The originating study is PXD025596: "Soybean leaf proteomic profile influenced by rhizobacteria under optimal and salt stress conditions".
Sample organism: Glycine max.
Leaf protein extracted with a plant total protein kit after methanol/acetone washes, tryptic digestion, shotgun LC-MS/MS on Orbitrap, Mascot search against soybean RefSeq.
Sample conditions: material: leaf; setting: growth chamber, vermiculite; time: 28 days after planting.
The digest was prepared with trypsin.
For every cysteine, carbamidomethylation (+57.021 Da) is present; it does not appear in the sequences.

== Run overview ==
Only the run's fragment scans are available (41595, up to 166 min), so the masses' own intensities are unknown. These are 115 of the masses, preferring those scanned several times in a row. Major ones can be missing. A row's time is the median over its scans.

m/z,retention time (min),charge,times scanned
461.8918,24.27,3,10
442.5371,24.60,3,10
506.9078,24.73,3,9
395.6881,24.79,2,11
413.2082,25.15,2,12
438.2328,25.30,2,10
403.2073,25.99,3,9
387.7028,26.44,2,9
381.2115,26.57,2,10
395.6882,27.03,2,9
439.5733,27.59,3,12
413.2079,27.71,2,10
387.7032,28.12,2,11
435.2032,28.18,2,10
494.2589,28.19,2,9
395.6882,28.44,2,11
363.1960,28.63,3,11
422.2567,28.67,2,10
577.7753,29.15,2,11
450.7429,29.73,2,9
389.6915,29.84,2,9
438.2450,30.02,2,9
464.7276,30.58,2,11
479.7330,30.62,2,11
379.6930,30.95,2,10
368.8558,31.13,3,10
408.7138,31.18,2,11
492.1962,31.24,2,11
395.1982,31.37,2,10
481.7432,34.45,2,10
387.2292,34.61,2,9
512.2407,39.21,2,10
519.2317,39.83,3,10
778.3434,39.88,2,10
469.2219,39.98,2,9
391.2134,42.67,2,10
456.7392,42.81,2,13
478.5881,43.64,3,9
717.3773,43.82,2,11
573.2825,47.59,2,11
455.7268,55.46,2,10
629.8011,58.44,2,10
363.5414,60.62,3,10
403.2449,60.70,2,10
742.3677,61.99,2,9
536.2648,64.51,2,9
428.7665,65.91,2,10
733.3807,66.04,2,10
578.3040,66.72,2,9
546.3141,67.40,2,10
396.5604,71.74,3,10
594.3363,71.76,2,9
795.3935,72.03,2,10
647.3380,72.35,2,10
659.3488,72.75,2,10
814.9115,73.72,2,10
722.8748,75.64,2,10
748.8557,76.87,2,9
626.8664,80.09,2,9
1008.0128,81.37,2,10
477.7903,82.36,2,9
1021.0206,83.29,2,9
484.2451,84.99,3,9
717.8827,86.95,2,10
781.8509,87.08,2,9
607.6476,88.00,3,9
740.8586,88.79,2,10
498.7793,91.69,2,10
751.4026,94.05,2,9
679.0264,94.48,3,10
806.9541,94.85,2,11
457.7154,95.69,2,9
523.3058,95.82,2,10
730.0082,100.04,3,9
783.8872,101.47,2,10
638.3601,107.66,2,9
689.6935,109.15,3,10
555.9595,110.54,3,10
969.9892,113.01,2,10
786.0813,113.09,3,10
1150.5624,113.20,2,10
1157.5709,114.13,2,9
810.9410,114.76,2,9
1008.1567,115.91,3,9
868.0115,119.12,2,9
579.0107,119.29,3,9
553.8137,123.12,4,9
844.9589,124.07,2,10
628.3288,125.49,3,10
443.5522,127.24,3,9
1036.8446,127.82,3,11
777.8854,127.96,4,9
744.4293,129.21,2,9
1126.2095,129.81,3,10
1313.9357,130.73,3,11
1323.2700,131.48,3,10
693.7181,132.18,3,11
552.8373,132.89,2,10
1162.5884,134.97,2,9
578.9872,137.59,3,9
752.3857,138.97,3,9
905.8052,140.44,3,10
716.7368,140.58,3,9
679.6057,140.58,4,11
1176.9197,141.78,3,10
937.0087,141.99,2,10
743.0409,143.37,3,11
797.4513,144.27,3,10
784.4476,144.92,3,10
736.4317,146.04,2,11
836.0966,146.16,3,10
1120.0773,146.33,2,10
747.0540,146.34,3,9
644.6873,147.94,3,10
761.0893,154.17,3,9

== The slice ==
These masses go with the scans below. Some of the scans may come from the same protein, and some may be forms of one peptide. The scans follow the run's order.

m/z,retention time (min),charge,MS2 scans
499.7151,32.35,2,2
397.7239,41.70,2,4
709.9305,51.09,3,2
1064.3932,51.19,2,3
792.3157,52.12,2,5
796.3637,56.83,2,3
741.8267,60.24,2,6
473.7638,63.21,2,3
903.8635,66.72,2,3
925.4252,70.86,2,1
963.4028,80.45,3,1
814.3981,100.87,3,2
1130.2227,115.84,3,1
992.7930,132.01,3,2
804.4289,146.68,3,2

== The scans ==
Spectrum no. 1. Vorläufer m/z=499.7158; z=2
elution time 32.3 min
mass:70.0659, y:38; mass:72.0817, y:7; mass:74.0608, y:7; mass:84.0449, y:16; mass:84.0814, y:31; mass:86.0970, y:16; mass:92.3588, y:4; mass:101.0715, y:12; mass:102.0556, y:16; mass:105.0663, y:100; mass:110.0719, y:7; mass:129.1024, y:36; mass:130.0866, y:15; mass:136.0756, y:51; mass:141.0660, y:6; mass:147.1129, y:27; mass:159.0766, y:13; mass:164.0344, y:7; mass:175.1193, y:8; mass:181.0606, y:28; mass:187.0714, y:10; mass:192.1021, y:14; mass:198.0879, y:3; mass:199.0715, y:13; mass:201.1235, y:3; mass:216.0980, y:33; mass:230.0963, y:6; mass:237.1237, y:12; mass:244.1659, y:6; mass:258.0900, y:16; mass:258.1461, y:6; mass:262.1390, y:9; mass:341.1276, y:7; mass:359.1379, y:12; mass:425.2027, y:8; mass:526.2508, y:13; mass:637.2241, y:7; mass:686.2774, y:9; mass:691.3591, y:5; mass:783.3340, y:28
What it could be:
- SQPCTYDK - 0.99
Assignments: imm(Y) = 136.0756, imm(P) = 70.0659, y1-H2O+ = 129.1024, b2+ = 216.0980, imm(K-NH3) = 84.0814, y6+ = 783.3340, y1+ = 147.1129, imm(Q-NH3) = 84.0449, y1-NH3+ = 130.0866, y4+ = 526.2508, b2-NH3+ = 199.0715, imm(Q) = 101.0715, internal-PCT = 359.1379, y5+ = 686.2774, y2+ = 262.1390, y3+ = 425.2027, imm(T) = 74.0608, internal-PCT-H2O = 341.1276, internal-PCTYD = 637.2241, b2-H2O+ = 198.0879

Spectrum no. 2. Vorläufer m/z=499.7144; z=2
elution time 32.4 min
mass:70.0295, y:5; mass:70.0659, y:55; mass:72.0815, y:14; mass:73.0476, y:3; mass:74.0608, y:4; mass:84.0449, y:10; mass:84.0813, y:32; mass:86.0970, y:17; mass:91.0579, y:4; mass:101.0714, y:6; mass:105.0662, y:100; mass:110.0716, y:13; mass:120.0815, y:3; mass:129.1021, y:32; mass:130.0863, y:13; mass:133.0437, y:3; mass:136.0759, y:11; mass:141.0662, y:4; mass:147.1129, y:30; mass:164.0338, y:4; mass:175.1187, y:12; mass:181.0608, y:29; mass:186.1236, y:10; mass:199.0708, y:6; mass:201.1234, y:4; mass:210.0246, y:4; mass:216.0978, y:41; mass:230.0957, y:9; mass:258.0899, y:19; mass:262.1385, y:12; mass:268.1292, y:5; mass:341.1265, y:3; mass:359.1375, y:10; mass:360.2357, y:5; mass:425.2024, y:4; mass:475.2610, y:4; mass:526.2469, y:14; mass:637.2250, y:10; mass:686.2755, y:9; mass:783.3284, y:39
The same precursor as scan 1 and at about the same time. Recurring here: that scan's b2+, y1+, y2+, y3+, y4+, y5+ and y6+.
What it could be:
- SQPCTYDK - 0.99
Assignments: imm(P) = 70.0659, b2+ = 216.0978, y6+ = 783.3284, imm(K-NH3) = 84.0813, y1-H2O+ = 129.1021, y1+ = 147.1129, y4+ = 526.2469, y1-NH3+ = 130.0863, y2+ = 262.1385, imm(Y) = 136.0759, imm(Q-NH3) = 84.0449, internal-PCTYD = 637.2250, internal-PCT = 359.1375, y5+ = 686.2755, imm(Q) = 101.0714, b2-NH3+ = 199.0708, imm(T) = 74.0608, y3+ = 425.2024, internal-PCT-H2O = 341.1265, imm(C(cam)) = 133.0437

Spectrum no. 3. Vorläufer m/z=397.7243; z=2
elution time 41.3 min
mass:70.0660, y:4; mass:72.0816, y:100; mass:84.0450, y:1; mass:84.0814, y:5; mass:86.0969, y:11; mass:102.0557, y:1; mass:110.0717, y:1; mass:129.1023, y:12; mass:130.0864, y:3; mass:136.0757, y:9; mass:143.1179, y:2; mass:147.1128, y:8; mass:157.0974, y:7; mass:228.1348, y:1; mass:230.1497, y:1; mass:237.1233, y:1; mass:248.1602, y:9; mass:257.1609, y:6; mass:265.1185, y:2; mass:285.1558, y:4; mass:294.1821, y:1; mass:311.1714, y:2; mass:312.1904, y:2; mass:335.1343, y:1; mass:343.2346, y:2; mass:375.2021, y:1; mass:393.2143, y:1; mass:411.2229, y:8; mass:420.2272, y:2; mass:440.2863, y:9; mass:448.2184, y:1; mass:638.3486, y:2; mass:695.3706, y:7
What it could be:
- VGGGIYTK - 0.99
Assignments: imm(V) = 72.0816, a2+ = 129.1023, imm(L/I) = 86.0969, imm(Y) = 136.0757, y2+ = 248.1602, y3+ = 411.2229, y1+ = 147.1128, y7+ = 695.3706, b2+ = 157.0974, imm(K-NH3) = 84.0814, internal-GGGI = 285.1558, y1-NH3+ = 130.0864, y6+ = 638.3486, internal-YT = 265.1185, internal-GGI = 228.1348, y3-H2O+ = 393.2143, y2-H2O+ = 230.1497, internal-YT-CO = 237.1233

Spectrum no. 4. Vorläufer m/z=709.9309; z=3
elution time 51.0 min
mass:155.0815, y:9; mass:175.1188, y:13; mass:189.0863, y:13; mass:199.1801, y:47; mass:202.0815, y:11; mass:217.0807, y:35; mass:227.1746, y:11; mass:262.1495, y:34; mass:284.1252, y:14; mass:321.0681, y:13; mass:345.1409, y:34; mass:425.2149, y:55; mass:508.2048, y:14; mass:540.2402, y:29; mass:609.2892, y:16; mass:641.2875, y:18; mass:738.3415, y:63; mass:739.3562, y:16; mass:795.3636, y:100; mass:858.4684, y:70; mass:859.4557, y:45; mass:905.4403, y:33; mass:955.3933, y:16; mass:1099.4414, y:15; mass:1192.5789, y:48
What it could be:
- TDQYCCNSGSCGPTDYSR - 0.99
Assignments: y7+ = 795.3636, y6+ = 738.3415, y3+ = 425.2149, b2+ = 217.0807, y2+ = 262.1495, b3+ = 345.1409, y4+ = 540.2402, y5+ = 641.2875, y8+ = 955.3933, y10+ = 1099.4414, b4+ = 508.2048, y1+ = 175.1188, a2+ = 189.0863, internal-CC = 321.0681, internal-NS = 202.0815, internal-GP = 155.0815

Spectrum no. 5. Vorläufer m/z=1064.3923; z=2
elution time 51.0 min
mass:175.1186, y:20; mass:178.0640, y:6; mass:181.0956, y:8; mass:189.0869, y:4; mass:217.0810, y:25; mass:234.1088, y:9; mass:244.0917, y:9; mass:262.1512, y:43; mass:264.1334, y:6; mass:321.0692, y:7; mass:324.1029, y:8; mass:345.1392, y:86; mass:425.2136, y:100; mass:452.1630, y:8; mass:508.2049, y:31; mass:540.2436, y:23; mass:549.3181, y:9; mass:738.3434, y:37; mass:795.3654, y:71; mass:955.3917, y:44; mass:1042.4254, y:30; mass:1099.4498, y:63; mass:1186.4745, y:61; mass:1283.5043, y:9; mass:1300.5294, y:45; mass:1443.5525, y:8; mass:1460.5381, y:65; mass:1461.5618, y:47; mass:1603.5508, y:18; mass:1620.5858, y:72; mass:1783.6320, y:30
Same neutral mass as scan 4, in a different charge state and at about the same time. Recurring here: scan 4's y1+, y2+, y3+, y4+, y6+, y7+, y8+ and y10+.
What it could be:
- TDQYCCNSGSCGPTDYSR - 0.99
Assignments: y3+ = 425.2136, b3+ = 345.1392, y14+ = 1620.5858, y7+ = 795.3654, y13+ = 1460.5381, y10+ = 1099.4498, y11+ = 1186.4745, y12+ = 1300.5294, y8+ = 955.3917, y2+ = 262.1512, y6+ = 738.3434, b4+ = 508.2049, y15+ = 1783.6320, y9+ = 1042.4254, b2+ = 217.0810, y4+ = 540.2436, y1+ = 175.1186, y14-NH3+ = 1603.5508, internal-DQ = 244.0917, y12-NH3+ = 1283.5043, internal-YC = 324.1029, internal-QYC = 452.1630, internal-CC = 321.0692, a2+ = 189.0869

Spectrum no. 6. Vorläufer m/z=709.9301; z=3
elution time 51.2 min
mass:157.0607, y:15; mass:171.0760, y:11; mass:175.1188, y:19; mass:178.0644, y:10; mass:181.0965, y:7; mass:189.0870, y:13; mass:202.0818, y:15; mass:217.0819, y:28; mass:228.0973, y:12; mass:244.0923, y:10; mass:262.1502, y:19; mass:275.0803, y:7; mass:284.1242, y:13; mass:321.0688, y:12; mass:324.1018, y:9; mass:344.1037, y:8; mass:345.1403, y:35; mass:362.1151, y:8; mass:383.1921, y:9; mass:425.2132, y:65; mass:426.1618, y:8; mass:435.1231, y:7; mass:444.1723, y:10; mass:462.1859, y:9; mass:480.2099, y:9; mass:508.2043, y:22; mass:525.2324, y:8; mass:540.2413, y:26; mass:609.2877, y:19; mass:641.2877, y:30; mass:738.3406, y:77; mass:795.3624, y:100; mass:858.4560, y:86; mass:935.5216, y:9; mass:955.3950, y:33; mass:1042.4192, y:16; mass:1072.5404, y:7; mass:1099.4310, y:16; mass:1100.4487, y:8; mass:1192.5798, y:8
Same neutral mass as scan 5, in a different charge state and at about the same time. The peaks in common include scan 5's y1+, y2+, y3+, y4+, y6+, y7+, y8+ and y9+.
What it could be:
- TDQYCCNSGSCGPTDYSR - 0.99
Assignments: y7+ = 795.3624, y6+ = 738.3406, y3+ = 425.2132, b3+ = 345.1403, y8+ = 955.3950, y5+ = 641.2877, b2+ = 217.0819, y4+ = 540.2413, b4+ = 508.2043, y2+ = 262.1502, y1+ = 175.1188, y9+ = 1042.4192, internal-NS = 202.0818, a2+ = 189.0870, internal-CC = 321.0688, internal-DQ = 244.0923, internal-YC = 324.1018, a4+ = 480.2099, internal-CNS-H2O = 344.1037, internal-CNS = 362.1151, internal-CN = 275.0803

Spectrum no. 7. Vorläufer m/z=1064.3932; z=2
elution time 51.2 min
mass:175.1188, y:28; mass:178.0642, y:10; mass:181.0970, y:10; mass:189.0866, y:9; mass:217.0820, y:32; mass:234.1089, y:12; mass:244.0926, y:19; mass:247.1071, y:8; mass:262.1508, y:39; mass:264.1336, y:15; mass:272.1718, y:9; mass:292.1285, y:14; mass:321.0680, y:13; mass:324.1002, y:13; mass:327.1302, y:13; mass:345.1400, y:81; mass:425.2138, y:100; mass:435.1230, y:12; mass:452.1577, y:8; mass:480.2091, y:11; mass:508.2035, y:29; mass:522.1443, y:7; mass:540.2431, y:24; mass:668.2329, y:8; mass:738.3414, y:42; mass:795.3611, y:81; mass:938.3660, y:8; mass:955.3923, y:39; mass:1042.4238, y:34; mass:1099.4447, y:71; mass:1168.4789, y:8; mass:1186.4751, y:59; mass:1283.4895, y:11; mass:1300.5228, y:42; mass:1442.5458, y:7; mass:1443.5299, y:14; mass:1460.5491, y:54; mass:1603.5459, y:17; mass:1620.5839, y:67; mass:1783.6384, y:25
Same neutral mass as scan 4, in a different charge state and at about the same time. Shared peaks include that scan's y1+, y2+, y3+, y4+, y6+, y7+, y8+ and y10+.
What it could be:
- TDQYCCNSGSCGPTDYSR - 0.99
Assignments: y3+ = 425.2138, y7+ = 795.3611, b3+ = 345.1400, y10+ = 1099.4447, y14+ = 1620.5839, y11+ = 1186.4751, y13+ = 1460.5491, y6+ = 738.3414, y12+ = 1300.5228, y2+ = 262.1508, y8+ = 955.3923, y9+ = 1042.4238, b2+ = 217.0820, b4+ = 508.2035, y1+ = 175.1188, y15+ = 1783.6384, y4+ = 540.2431, internal-DQ = 244.0926, y14-NH3+ = 1603.5459, internal-QY-CO = 264.1336, y13-NH3+ = 1443.5299, internal-QY = 292.1285, b3-H2O+ = 327.1302, internal-YC = 324.1002, internal-CC = 321.0680, y12-NH3+ = 1283.4895, a4+ = 480.2091, a2+ = 189.0866, y8-NH3+ = 938.3660, internal-QYC = 452.1577, b5+ = 668.2329, internal-CCNS = 522.1443, y13-H2O+ = 1442.5458

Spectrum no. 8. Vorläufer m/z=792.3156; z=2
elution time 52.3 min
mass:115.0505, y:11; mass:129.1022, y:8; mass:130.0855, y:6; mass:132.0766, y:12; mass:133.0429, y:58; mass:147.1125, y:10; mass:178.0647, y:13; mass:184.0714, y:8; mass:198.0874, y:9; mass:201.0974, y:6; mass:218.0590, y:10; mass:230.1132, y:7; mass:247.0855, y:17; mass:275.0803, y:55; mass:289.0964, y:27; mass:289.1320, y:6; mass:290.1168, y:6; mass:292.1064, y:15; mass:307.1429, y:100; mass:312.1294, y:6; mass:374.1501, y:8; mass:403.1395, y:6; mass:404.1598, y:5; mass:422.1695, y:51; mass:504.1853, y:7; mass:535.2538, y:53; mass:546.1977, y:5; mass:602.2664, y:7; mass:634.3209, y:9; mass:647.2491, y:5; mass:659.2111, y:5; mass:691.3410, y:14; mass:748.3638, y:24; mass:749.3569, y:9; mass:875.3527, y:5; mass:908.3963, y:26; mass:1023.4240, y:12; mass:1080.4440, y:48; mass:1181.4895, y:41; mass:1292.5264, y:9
What it could be:
- GGCQTGDCGGVLDCK - 0.99
Assignments: y2+ = 307.1429, imm(C(cam)) = 133.0429, b3+ = 275.0803, y4+ = 535.2538, y3+ = 422.1695, y10+ = 1080.4440, y11+ = 1181.4895, internal-CQ = 289.0964, y8+ = 908.3963, y7+ = 748.3638, a3+ = 247.0855, y6+ = 691.3410, y9+ = 1023.4240, b2+ = 115.0505, y1+ = 147.1125, internal-GC = 218.0590, y12-NH3+ = 1292.5264, y5+ = 634.3209, y1-H2O+ = 129.1022, internal-CGGV = 374.1501, b5+ = 504.1853, internal-QT = 230.1132, y2-NH3+ = 290.1168, b4+ = 403.1395, y2-H2O+ = 289.1320, y1-NH3+ = 130.0855, y3-H2O+ = 404.1598, b7-NH3+ = 659.2111

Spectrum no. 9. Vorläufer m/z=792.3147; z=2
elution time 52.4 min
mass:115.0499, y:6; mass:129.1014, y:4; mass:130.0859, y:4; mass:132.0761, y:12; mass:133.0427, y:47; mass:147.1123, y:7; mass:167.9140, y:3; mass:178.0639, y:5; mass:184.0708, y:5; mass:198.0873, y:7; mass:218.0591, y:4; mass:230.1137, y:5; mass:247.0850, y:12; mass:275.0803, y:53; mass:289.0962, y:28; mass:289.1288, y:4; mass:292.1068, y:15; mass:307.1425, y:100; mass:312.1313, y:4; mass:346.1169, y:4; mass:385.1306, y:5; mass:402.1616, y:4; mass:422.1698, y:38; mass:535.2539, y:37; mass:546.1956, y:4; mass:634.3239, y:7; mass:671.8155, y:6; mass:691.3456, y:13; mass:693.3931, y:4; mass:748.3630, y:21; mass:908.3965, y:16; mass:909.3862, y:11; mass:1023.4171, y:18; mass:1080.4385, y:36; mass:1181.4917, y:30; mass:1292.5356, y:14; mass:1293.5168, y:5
The same precursor as scan 8 and at about the same time. Shared peaks include scan 8's y4+, y5+, y6+, y7+, y8+, y9+, y10+ and y11+.
What it could be:
- GGCQTGDCGGVLDCK - 0.99
Assignments: y2+ = 307.1425, b3+ = 275.0803, imm(C(cam)) = 133.0427, y3+ = 422.1698, y4+ = 535.2539, y10+ = 1080.4385, y11+ = 1181.4917, internal-CQ = 289.0962, y7+ = 748.3630, y9+ = 1023.4171, y8+ = 908.3965, y6+ = 691.3456, a3+ = 247.0850, y5+ = 634.3239, y1+ = 147.1123, b2+ = 115.0499, b4-H2O+ = 385.1306, internal-QT = 230.1137, internal-GCQ = 346.1169, internal-QTGD = 402.1616, y1-H2O+ = 129.1014, internal-GC = 218.0591, y1-NH3+ = 130.0859

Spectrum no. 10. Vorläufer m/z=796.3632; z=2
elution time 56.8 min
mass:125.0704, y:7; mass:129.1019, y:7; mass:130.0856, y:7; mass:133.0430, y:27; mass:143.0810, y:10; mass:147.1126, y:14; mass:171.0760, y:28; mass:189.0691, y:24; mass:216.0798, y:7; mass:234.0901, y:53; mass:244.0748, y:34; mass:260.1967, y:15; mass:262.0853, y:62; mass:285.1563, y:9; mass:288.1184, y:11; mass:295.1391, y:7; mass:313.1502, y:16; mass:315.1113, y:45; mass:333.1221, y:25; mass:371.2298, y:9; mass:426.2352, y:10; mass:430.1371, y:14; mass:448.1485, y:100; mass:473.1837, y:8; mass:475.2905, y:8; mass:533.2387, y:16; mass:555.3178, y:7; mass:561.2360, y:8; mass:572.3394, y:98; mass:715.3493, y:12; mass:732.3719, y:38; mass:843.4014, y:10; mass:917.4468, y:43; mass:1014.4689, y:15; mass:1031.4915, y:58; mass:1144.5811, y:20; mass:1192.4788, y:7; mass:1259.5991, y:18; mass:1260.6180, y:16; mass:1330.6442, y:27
What it could be:
- CTADINGQCPSQLK - 0.99
Assignments: b4+ = 448.1485, y5+ = 572.3394, b2+ = 262.0853, y9+ = 1031.4915, a2+ = 234.0901, b3-H2O+ = 315.1113, y8+ = 917.4468, y6+ = 732.3719, b2-H2O+ = 244.0748, a1+ = 133.0430, y12+ = 1330.6442, b3+ = 333.1221, y10+ = 1144.5811, y11+ = 1259.5991, internal-PSQ = 313.1502, a5+ = 533.2387, y9-NH3+ = 1014.4689, y2+ = 260.1967, y1+ = 147.1126, b4-H2O+ = 430.1371, y6-NH3+ = 715.3493, internal-TAD = 288.1184, y7-NH3+ = 843.4014, internal-PSQL = 426.2352, y3-NH3+ = 371.2298, internal-ING = 285.1563, b5+ = 561.2360, y4+ = 475.2905, internal-QCPS = 473.1837, y1-H2O+ = 129.1019, y1-NH3+ = 130.0856, y5-NH3+ = 555.3178, internal-PSQ-H2O = 295.1391

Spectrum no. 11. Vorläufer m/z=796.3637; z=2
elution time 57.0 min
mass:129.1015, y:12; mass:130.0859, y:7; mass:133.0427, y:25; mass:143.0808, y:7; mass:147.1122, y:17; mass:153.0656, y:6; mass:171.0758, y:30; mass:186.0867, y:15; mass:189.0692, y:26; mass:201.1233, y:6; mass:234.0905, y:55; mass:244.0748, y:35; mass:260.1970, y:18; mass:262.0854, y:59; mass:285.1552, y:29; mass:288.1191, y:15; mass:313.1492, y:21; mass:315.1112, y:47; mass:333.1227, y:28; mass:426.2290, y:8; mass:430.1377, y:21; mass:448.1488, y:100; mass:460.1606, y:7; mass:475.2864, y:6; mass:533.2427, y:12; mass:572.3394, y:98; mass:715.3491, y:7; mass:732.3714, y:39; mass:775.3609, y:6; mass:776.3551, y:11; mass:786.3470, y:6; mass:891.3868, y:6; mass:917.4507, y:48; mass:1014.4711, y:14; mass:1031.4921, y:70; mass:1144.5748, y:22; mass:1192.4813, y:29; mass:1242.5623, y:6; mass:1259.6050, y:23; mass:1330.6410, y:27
The same precursor as scan 10 and at about the same time. Shared peaks include scan 10's y4+, y5+, y6+, y8+, y9+, y10+, y11+ and y12+.
What it could be:
- CTADINGQCPSQLK - 0.99
Assignments: b4+ = 448.1488, y5+ = 572.3394, y9+ = 1031.4921, b2+ = 262.0854, a2+ = 234.0905, y8+ = 917.4507, b3-H2O+ = 315.1112, y6+ = 732.3714, b2-H2O+ = 244.0748, internal-ING = 285.1552, b3+ = 333.1227, y12+ = 1330.6410, a1+ = 133.0427, y11+ = 1259.6050, y10+ = 1144.5748, internal-PSQ = 313.1492, b4-H2O+ = 430.1377, y2+ = 260.1970, y1+ = 147.1122, internal-TAD = 288.1191, internal-GQ = 186.0867, y9-NH3+ = 1014.4711, y1-H2O+ = 129.1015, y1-NH3+ = 130.0859, internal-NGQC = 460.1606, y6-NH3+ = 715.3491, y4+ = 475.2864

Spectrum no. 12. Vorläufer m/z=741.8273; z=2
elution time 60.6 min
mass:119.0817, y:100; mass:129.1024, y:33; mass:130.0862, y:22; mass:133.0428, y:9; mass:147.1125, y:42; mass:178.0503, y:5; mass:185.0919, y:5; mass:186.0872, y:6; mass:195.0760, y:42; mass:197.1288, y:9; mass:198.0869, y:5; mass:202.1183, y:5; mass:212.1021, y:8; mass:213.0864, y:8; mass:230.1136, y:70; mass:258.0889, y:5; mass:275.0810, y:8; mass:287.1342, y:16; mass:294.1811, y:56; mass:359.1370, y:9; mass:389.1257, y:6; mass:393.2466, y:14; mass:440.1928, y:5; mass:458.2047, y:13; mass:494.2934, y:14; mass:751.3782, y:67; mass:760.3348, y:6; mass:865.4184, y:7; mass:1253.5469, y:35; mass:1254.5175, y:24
What it could be:
- TQGGCNNPCTVFK - 0.99
Assignments: b2+ = 230.1136, y6+ = 751.3782, y2+ = 294.1811, y1+ = 147.1125, y11+ = 1253.5469, y1-H2O+ = 129.1024, y1-NH3+ = 130.0862, b3+ = 287.1342, y4+ = 494.2934, y3+ = 393.2466, internal-PCTV = 458.2047, imm(C(cam)) = 133.0428, internal-PCT = 359.1370, b2-H2O+ = 212.1021, internal-CN = 275.0810, b2-NH3+ = 213.0864, y7+ = 865.4184, internal-QG = 186.0872, internal-CNN = 389.1257, internal-PC = 258.0889, a2+ = 202.1183

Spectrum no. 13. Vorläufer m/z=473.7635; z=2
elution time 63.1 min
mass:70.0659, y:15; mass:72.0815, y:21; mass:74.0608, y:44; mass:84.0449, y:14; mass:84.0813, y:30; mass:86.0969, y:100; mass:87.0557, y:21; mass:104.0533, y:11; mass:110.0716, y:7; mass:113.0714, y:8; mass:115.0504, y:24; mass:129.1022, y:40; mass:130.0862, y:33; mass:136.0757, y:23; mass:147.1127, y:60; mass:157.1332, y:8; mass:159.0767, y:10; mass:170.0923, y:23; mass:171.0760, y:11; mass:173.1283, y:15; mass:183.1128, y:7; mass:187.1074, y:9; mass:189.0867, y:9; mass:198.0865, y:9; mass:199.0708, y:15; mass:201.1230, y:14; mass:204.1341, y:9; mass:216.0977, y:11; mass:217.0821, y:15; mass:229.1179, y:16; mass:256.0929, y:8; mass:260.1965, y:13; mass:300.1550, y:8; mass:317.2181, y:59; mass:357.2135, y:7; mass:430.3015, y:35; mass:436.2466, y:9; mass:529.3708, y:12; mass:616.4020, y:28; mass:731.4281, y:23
What it could be:
- GGTDSVIGLK - 0.99
Assignments: imm(L/I) = 86.0969, y1+ = 147.1127, y3+ = 317.2181, imm(T) = 74.0608, y1-H2O+ = 129.1022, y4+ = 430.3015, y1-NH3+ = 130.0862, imm(K-NH3) = 84.0813, y6+ = 616.4020, b2+ = 115.0504, y7+ = 731.4281, a2+ = 87.0557, imm(V) = 72.0815, internal-TD-H2O = 199.0708, internal-TD = 217.0821, y2+ = 260.1965, y5+ = 529.3708, b3+ = 216.0977, internal-GT = 159.0767, b3-H2O+ = 198.0865, internal-TD-CO = 189.0867, internal-SV = 187.1074, y9-H2O++ = 436.2466, y7-H2O++ = 357.2135

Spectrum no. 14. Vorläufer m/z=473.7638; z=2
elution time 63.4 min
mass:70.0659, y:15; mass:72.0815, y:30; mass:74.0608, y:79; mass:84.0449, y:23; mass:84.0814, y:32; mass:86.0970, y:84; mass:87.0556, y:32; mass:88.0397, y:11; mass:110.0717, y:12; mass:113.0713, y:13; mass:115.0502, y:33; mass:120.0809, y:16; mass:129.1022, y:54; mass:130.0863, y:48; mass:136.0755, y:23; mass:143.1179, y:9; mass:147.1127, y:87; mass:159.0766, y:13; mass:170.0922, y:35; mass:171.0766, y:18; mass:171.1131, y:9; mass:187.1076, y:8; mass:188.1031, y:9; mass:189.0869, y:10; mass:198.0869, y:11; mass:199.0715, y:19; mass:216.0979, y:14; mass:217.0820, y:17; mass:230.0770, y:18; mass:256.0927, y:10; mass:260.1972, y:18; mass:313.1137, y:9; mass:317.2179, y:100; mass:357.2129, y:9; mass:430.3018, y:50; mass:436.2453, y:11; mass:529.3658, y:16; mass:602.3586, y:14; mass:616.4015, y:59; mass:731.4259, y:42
The same precursor as scan 13 and at about the same time. The peaks in common include scan 13's b3+, y1+, y2+, y3+, y4+, y5+, y6+ and y7+.
What it could be:
- GGTDSVIGLK - 0.99
Assignments: y3+ = 317.2179, y1+ = 147.1127, imm(L/I) = 86.0970, imm(T) = 74.0608, y6+ = 616.4015, y1-H2O+ = 129.1022, y4+ = 430.3018, y1-NH3+ = 130.0863, y7+ = 731.4259, b2+ = 115.0502, a2+ = 87.0556, imm(K-NH3) = 84.0814, imm(V) = 72.0815, internal-TD-H2O = 199.0715, y2+ = 260.1972, internal-TD = 217.0820, y5+ = 529.3658, b3+ = 216.0979, internal-GT = 159.0766, b3-H2O+ = 198.0869, imm(D) = 88.0397, y9-H2O++ = 436.2453, internal-TD-CO = 189.0869, internal-IG-CO = 143.1179, y7-H2O++ = 357.2129, internal-IG = 171.1131, a3+ = 188.1031, b4-H2O+ = 313.1137, internal-SV = 187.1076

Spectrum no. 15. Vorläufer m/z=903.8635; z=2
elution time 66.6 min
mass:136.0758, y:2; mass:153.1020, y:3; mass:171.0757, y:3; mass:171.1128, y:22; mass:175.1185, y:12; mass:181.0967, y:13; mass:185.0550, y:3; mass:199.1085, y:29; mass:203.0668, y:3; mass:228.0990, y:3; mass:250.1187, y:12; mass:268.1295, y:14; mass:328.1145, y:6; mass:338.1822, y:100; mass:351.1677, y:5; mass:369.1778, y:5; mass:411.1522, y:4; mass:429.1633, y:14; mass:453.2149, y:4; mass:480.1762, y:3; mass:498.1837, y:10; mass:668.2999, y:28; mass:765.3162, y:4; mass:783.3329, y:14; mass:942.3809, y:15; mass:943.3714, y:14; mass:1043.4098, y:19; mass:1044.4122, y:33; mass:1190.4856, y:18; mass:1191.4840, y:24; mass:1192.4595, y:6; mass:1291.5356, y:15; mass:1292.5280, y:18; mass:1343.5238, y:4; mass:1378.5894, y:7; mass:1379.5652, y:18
What it could be:
- DDPTSTFTCNGGTDYR - 0.99
Assignments: y2+ = 338.1822, internal-PT = 199.1085, y6+ = 668.2999, y10+ iso1 = 1191.4840, internal-PT-CO = 171.1128, y9+ = 1043.4098, y10+ = 1190.4856, y11+ iso1 = 1292.5280, y11+ = 1291.5356, y8+ = 942.3809, b4+ = 429.1633, internal-PT-H2O = 181.0967, y1+ = 175.1185, b5-H2O+ = 498.1837, y12+ = 1378.5894, b3+ = 328.1145, y7-NH3+ = 765.3162, y3+ = 453.2149, b4-H2O+ = 411.1522, a2+ = 203.0668, imm(Y) = 136.0758

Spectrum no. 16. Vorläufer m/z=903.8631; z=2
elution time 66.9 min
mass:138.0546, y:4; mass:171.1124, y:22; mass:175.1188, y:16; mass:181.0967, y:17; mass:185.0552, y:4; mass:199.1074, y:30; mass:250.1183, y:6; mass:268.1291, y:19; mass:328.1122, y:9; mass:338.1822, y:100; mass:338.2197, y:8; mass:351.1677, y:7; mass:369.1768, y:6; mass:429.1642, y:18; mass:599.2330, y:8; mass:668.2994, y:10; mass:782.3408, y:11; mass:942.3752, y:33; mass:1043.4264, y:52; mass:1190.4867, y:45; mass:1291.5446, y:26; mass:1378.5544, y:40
Same precursor as scan 15 and at about the same time. Shared peaks include scan 15's b4+, y1+, y2+, y6+, y8+, y9+, y10+ and y11+.
What it could be:
- DDPTSTFTCNGGTDYR - 0.99
Assignments: y2+ = 338.1822, y9+ = 1043.4264, y10+ = 1190.4867, y12+ = 1378.5544, y8+ = 942.3752, internal-PT = 199.1074, y11+ = 1291.5446, internal-PT-CO = 171.1124, b4+ = 429.1642, internal-PT-H2O = 181.0967, y1+ = 175.1188, y7+ = 782.3408, y6+ = 668.2994, b3+ = 328.1122, b6-H2O+ = 599.2330

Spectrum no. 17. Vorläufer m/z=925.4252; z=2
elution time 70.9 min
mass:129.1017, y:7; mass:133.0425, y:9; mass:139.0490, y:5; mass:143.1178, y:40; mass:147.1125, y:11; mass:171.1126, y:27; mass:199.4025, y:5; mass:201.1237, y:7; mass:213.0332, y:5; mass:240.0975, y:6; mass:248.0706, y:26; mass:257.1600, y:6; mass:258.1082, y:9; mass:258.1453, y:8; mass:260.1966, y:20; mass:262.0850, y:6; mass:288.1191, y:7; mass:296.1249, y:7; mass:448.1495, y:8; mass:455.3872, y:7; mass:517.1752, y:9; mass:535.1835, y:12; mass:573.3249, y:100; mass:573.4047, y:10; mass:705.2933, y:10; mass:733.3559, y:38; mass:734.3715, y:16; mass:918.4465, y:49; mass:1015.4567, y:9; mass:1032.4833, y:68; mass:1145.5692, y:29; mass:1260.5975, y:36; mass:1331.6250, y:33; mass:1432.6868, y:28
What it could be:
- GISCTADINGQCPSELK - 0.99
Assignments: y5+ = 573.3249, y9+ = 1032.4833, y8+ = 918.4465, a2+ = 143.1178, y6+ = 733.3559, y11+ = 1260.5975, y12+ = 1331.6250, y10+ = 1145.5692, y13+ = 1432.6868, b2+ = 171.1126, internal-SC = 248.0706, y2+ = 260.1966, y1+ = 147.1125, b7+ = 705.2933, imm(C(cam)) = 133.0425, y9-NH3+ = 1015.4567, internal-CTAD = 448.1495, b3+ = 258.1453, internal-TAD = 288.1191, y1-H2O+ = 129.1017, internal-IS = 201.1237, internal-CT = 262.0850

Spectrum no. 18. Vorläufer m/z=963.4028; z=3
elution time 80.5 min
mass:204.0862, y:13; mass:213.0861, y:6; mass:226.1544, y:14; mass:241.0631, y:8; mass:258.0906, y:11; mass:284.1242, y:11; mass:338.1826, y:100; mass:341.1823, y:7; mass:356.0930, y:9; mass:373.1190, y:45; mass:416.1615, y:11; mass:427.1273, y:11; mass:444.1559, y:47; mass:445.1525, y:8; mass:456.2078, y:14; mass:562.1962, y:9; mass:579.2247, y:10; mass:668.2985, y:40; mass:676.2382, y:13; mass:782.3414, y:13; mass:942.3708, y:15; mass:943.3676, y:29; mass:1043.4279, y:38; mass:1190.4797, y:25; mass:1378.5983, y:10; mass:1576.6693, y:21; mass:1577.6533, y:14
Compared with scan 15, the neutral mass is about 1081.47 Da heavier. Recurring here: that scan's y2+, y6+, y8+, y9+ and y10+.
What it could be:
- CPDAYSYPKDDPTSTFTCNGGTDYR - 0.90
Assignments: y2+ = 338.1826, b4+ = 444.1559, b3+ = 373.1190, y6+ = 668.2985, y9+ = 1043.4279, y10+ = 1190.4797, y14+ = 1576.6693, y8+ = 942.3708, internal-PKDD = 456.2078, internal-PK = 226.1544, b6-H2O+ = 676.2382, y7+ = 782.3414, internal-PDA = 284.1242, a4+ = 416.1615, b2+ = 258.0906, internal-PKD = 341.1823, internal-PD = 213.0861

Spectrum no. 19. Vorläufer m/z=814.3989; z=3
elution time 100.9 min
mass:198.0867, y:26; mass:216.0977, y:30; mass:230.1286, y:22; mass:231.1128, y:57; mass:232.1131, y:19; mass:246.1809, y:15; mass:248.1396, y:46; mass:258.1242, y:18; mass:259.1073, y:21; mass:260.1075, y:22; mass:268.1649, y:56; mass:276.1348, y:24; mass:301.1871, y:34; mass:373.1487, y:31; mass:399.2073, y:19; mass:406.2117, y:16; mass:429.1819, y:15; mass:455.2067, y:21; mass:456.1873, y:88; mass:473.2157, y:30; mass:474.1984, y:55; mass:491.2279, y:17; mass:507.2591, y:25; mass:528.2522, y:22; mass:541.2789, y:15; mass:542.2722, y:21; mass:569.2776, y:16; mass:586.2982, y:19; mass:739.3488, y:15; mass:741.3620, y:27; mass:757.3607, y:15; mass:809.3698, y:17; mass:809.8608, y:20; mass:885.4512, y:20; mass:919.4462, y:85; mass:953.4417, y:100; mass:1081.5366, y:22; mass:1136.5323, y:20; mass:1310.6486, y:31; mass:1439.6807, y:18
What it could be:
- QFNTIPGLMEGTAKPDYATCVK - 0.99
Assignments: y8+ = 953.4417, y17++ = 919.4462, internal-IPG = 268.1649, b4-NH3+ = 474.1984, a2+ = 248.1396, internal-TAK = 301.1871, y12+ = 1310.6486, b3-NH3+ = 373.1487, internal-NT = 216.0977, b4-H2O+ = 473.2157, y6+ = 741.3620, internal-NT-H2O = 198.0867, y4+ = 507.2591, b2+ = 276.1348, internal-CV = 260.1075, internal-PGLME = 528.2522, y9+ = 1081.5366, b2-NH3+ = 259.1073, internal-CV-CO = 232.1131, b5-H2O+ = 586.2982, internal-PGLM = 399.2073, b2-H2O+ = 258.1242, y13+ = 1439.6807, b4+ = 491.2279, y3+ = 406.2117, y2+ = 246.1809, y9++ = 541.2789

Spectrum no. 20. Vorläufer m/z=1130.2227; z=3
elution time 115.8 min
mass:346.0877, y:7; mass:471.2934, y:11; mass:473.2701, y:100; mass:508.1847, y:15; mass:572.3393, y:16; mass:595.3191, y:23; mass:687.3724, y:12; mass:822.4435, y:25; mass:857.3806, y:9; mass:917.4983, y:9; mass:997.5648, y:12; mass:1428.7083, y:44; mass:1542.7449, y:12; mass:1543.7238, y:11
What it could be:
- CTYTVWAASVPVGGGVQLNPGQSWSVDVPAGTK - 0.60
- something unlisted - 0.40
Assignments: y5+ = 473.2701, y14+ = 1428.7083, y6+ = 572.3393, b4-H2O+ = 508.1847, y15+ = 1542.7449, y7+ = 687.3724

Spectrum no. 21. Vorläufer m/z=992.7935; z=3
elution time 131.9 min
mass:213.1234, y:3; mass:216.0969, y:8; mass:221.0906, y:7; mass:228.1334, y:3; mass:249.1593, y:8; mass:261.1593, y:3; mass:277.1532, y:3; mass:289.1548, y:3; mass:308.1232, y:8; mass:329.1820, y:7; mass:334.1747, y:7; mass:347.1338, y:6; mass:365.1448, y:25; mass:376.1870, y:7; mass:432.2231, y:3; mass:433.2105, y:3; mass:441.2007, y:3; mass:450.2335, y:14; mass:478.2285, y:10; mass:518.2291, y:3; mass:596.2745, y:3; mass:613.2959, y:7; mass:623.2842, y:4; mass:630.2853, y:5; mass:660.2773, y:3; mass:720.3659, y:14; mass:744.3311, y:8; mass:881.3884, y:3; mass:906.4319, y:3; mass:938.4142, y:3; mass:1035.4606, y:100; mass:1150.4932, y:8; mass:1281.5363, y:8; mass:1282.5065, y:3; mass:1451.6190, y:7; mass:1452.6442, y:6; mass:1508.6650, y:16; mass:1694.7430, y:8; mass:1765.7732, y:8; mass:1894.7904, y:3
What it could be:
- SGYGIYITNLEAWGGLMDPGHNYYER - 0.99
Assignments: y8+ = 1035.4606, b4+ = 365.1448, y13+ = 1508.6650, a5+ = 450.2335, b5+ = 478.2285, y5+ = 744.3311, y14+ = 1694.7430, y10+ = 1281.5363, b3+ = 308.1232, internal-TN = 216.0969, y15+ = 1765.7732, y9+ = 1150.4932, internal-IY-CO = 249.1593, internal-YGI = 334.1747, internal-ITN = 329.1820, internal-GY = 221.0906, y12+ = 1451.6190, b4-H2O+ = 347.1338, y4+ = 630.2853, b6-H2O+ = 623.2842, internal-IY = 277.1532, y6+ = 881.3884, y7+ = 938.4142, y16+ = 1894.7904, y8++ = 518.2291, internal-NL = 228.1334, y6++ = 441.2007

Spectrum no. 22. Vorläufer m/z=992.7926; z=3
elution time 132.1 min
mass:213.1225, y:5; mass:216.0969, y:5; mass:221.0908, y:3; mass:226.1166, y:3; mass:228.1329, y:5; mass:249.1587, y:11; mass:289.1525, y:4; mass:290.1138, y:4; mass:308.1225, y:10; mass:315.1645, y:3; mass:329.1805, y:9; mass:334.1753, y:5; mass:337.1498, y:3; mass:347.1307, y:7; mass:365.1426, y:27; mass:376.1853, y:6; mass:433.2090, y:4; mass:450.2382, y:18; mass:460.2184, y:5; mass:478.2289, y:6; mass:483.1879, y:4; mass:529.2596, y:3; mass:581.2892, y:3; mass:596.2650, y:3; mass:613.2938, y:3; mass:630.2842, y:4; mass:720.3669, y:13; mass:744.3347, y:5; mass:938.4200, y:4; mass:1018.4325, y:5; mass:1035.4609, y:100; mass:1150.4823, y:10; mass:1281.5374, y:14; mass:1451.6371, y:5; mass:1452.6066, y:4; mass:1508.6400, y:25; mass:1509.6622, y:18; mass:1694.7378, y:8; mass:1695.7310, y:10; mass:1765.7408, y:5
The same precursor as scan 21 and at about the same time. Recurring here: scan 21's y7+, y8+, y9+, y10+, y12+, y13+, y14+ and y15+.
What it could be:
- SGYGIYITNLEAWGGLMDPGHNYYER - 0.99
Assignments: y8+ = 1035.4609, b4+ = 365.1426, y13+ = 1508.6400, y10+ = 1281.5374, y9+ = 1150.4823, b3+ = 308.1225, y14+ iso1 = 1695.7310, internal-ITN = 329.1805, y14+ = 1694.7378, b4-H2O+ = 347.1307, b5+ = 478.2289, internal-TN = 216.0969, y15+ = 1765.7408, internal-NL = 228.1329, y12+ = 1451.6371, internal-YGI = 334.1753, y5+ = 744.3347, b5-H2O+ = 460.2184, y8-NH3+ = 1018.4325, y7+ = 938.4200, y4+ = 630.2842, b3-H2O+ = 290.1138, internal-GY = 221.0908, a4+ = 337.1498

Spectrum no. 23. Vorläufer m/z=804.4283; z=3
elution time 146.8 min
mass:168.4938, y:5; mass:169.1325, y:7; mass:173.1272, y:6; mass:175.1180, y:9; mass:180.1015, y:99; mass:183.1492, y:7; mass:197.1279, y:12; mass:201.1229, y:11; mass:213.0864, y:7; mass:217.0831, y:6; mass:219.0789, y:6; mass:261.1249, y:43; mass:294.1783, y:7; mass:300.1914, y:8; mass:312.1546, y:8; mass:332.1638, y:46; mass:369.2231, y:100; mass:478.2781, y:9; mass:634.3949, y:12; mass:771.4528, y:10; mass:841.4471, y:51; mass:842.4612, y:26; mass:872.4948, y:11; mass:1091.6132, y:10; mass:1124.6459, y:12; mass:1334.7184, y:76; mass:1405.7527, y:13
What it could be:
- LM(ox)AVESLVFAPFFATHGGLLFK - 0.90
Assignments: y12+ = 1334.7184, b8-H2O+ = 841.4471, b3+ = 332.1638, b2+ = 261.1249, y13+ = 1405.7527, y6+ = 634.3949, b2-CH4SO+ = 197.1279, y8+ = 872.4948, internal-SL = 201.1229, y7+ = 771.4528, internal-SLV = 300.1914, y2+ = 294.1783, internal-ES = 217.0831, internal-SL-CO = 173.1272, internal-M(ox)A = 219.0789

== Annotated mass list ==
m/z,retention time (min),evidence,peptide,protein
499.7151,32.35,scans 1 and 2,SQPCTYDK,H(+)-exporting diphosphatase (I1KGY6)
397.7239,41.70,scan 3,VGGGIYTK,H(+)-exporting diphosphatase (I1KGY6)
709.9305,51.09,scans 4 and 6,TDQYCCNSGSCGPTDYSR,Protein P21 (P25096)
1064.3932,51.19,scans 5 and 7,TDQYCCNSGSCGPTDYSR,Protein P21 (P25096)
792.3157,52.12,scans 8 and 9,GGCQTGDCGGVLDCK,Protein P21 (P25096)
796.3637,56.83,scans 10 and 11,CTADINGQCPSQLK,a variant or close relative of Protein P21 (P25096)
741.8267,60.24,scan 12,TQGGCNNPCTVFK,Protein P21 (P25096)
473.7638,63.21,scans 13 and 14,GGTDSVIGLK,PLAT domain-containing protein (I1LNL7)
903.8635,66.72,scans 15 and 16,DDPTSTFTCNGGTDYR,a variant or close relative of Protein P21 (P25096)
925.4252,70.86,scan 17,GISCTADINGQCPSELK,Protein P21 (P25096)
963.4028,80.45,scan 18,CPDAYSYPKDDPTSTFTCNGGTDYR,a variant or close relative of Protein P21 (P25096)
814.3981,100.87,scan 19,QFNTIPGLMEGTAKPDYATCVK,a variant or close relative of H(+)-exporting diphosphatase (I1KGY6)
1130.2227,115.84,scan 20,CTYTVWAASVPVGGGVQLNPGQSWSVDVPAGTK (uncertain),"Protein P21 (P25096), if the peptide is right"
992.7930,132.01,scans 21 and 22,SGYGIYITNLEAWGGLMDPGHNYYER,PLAT domain-containing protein (I1LNL7)
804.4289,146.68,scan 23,LM(ox)AVESLVFAPFFATHGGLLFK,H(+)-exporting diphosphatase (I1KGY6)

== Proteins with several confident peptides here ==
- Scans 1, 2, 3, 19 and 23: 4 peptides of H(+)-exporting diphosphatase (LOC100803691, I1KGY6) or of its close relatives.
- Scans 4, 5, 6, 7, 8, 9, 10, 11, 12, 15, 16, 17 and 18: 7 peptides of Protein P21 (P25096) or of its close relatives. Scan 20 may belong here too.
- Scans 13, 14, 21 and 22: 2 peptides of PLAT domain-containing protein (LOC100793024, I1LNL7). These scans cover residues 39-48 and 53-78 of its 184 residues.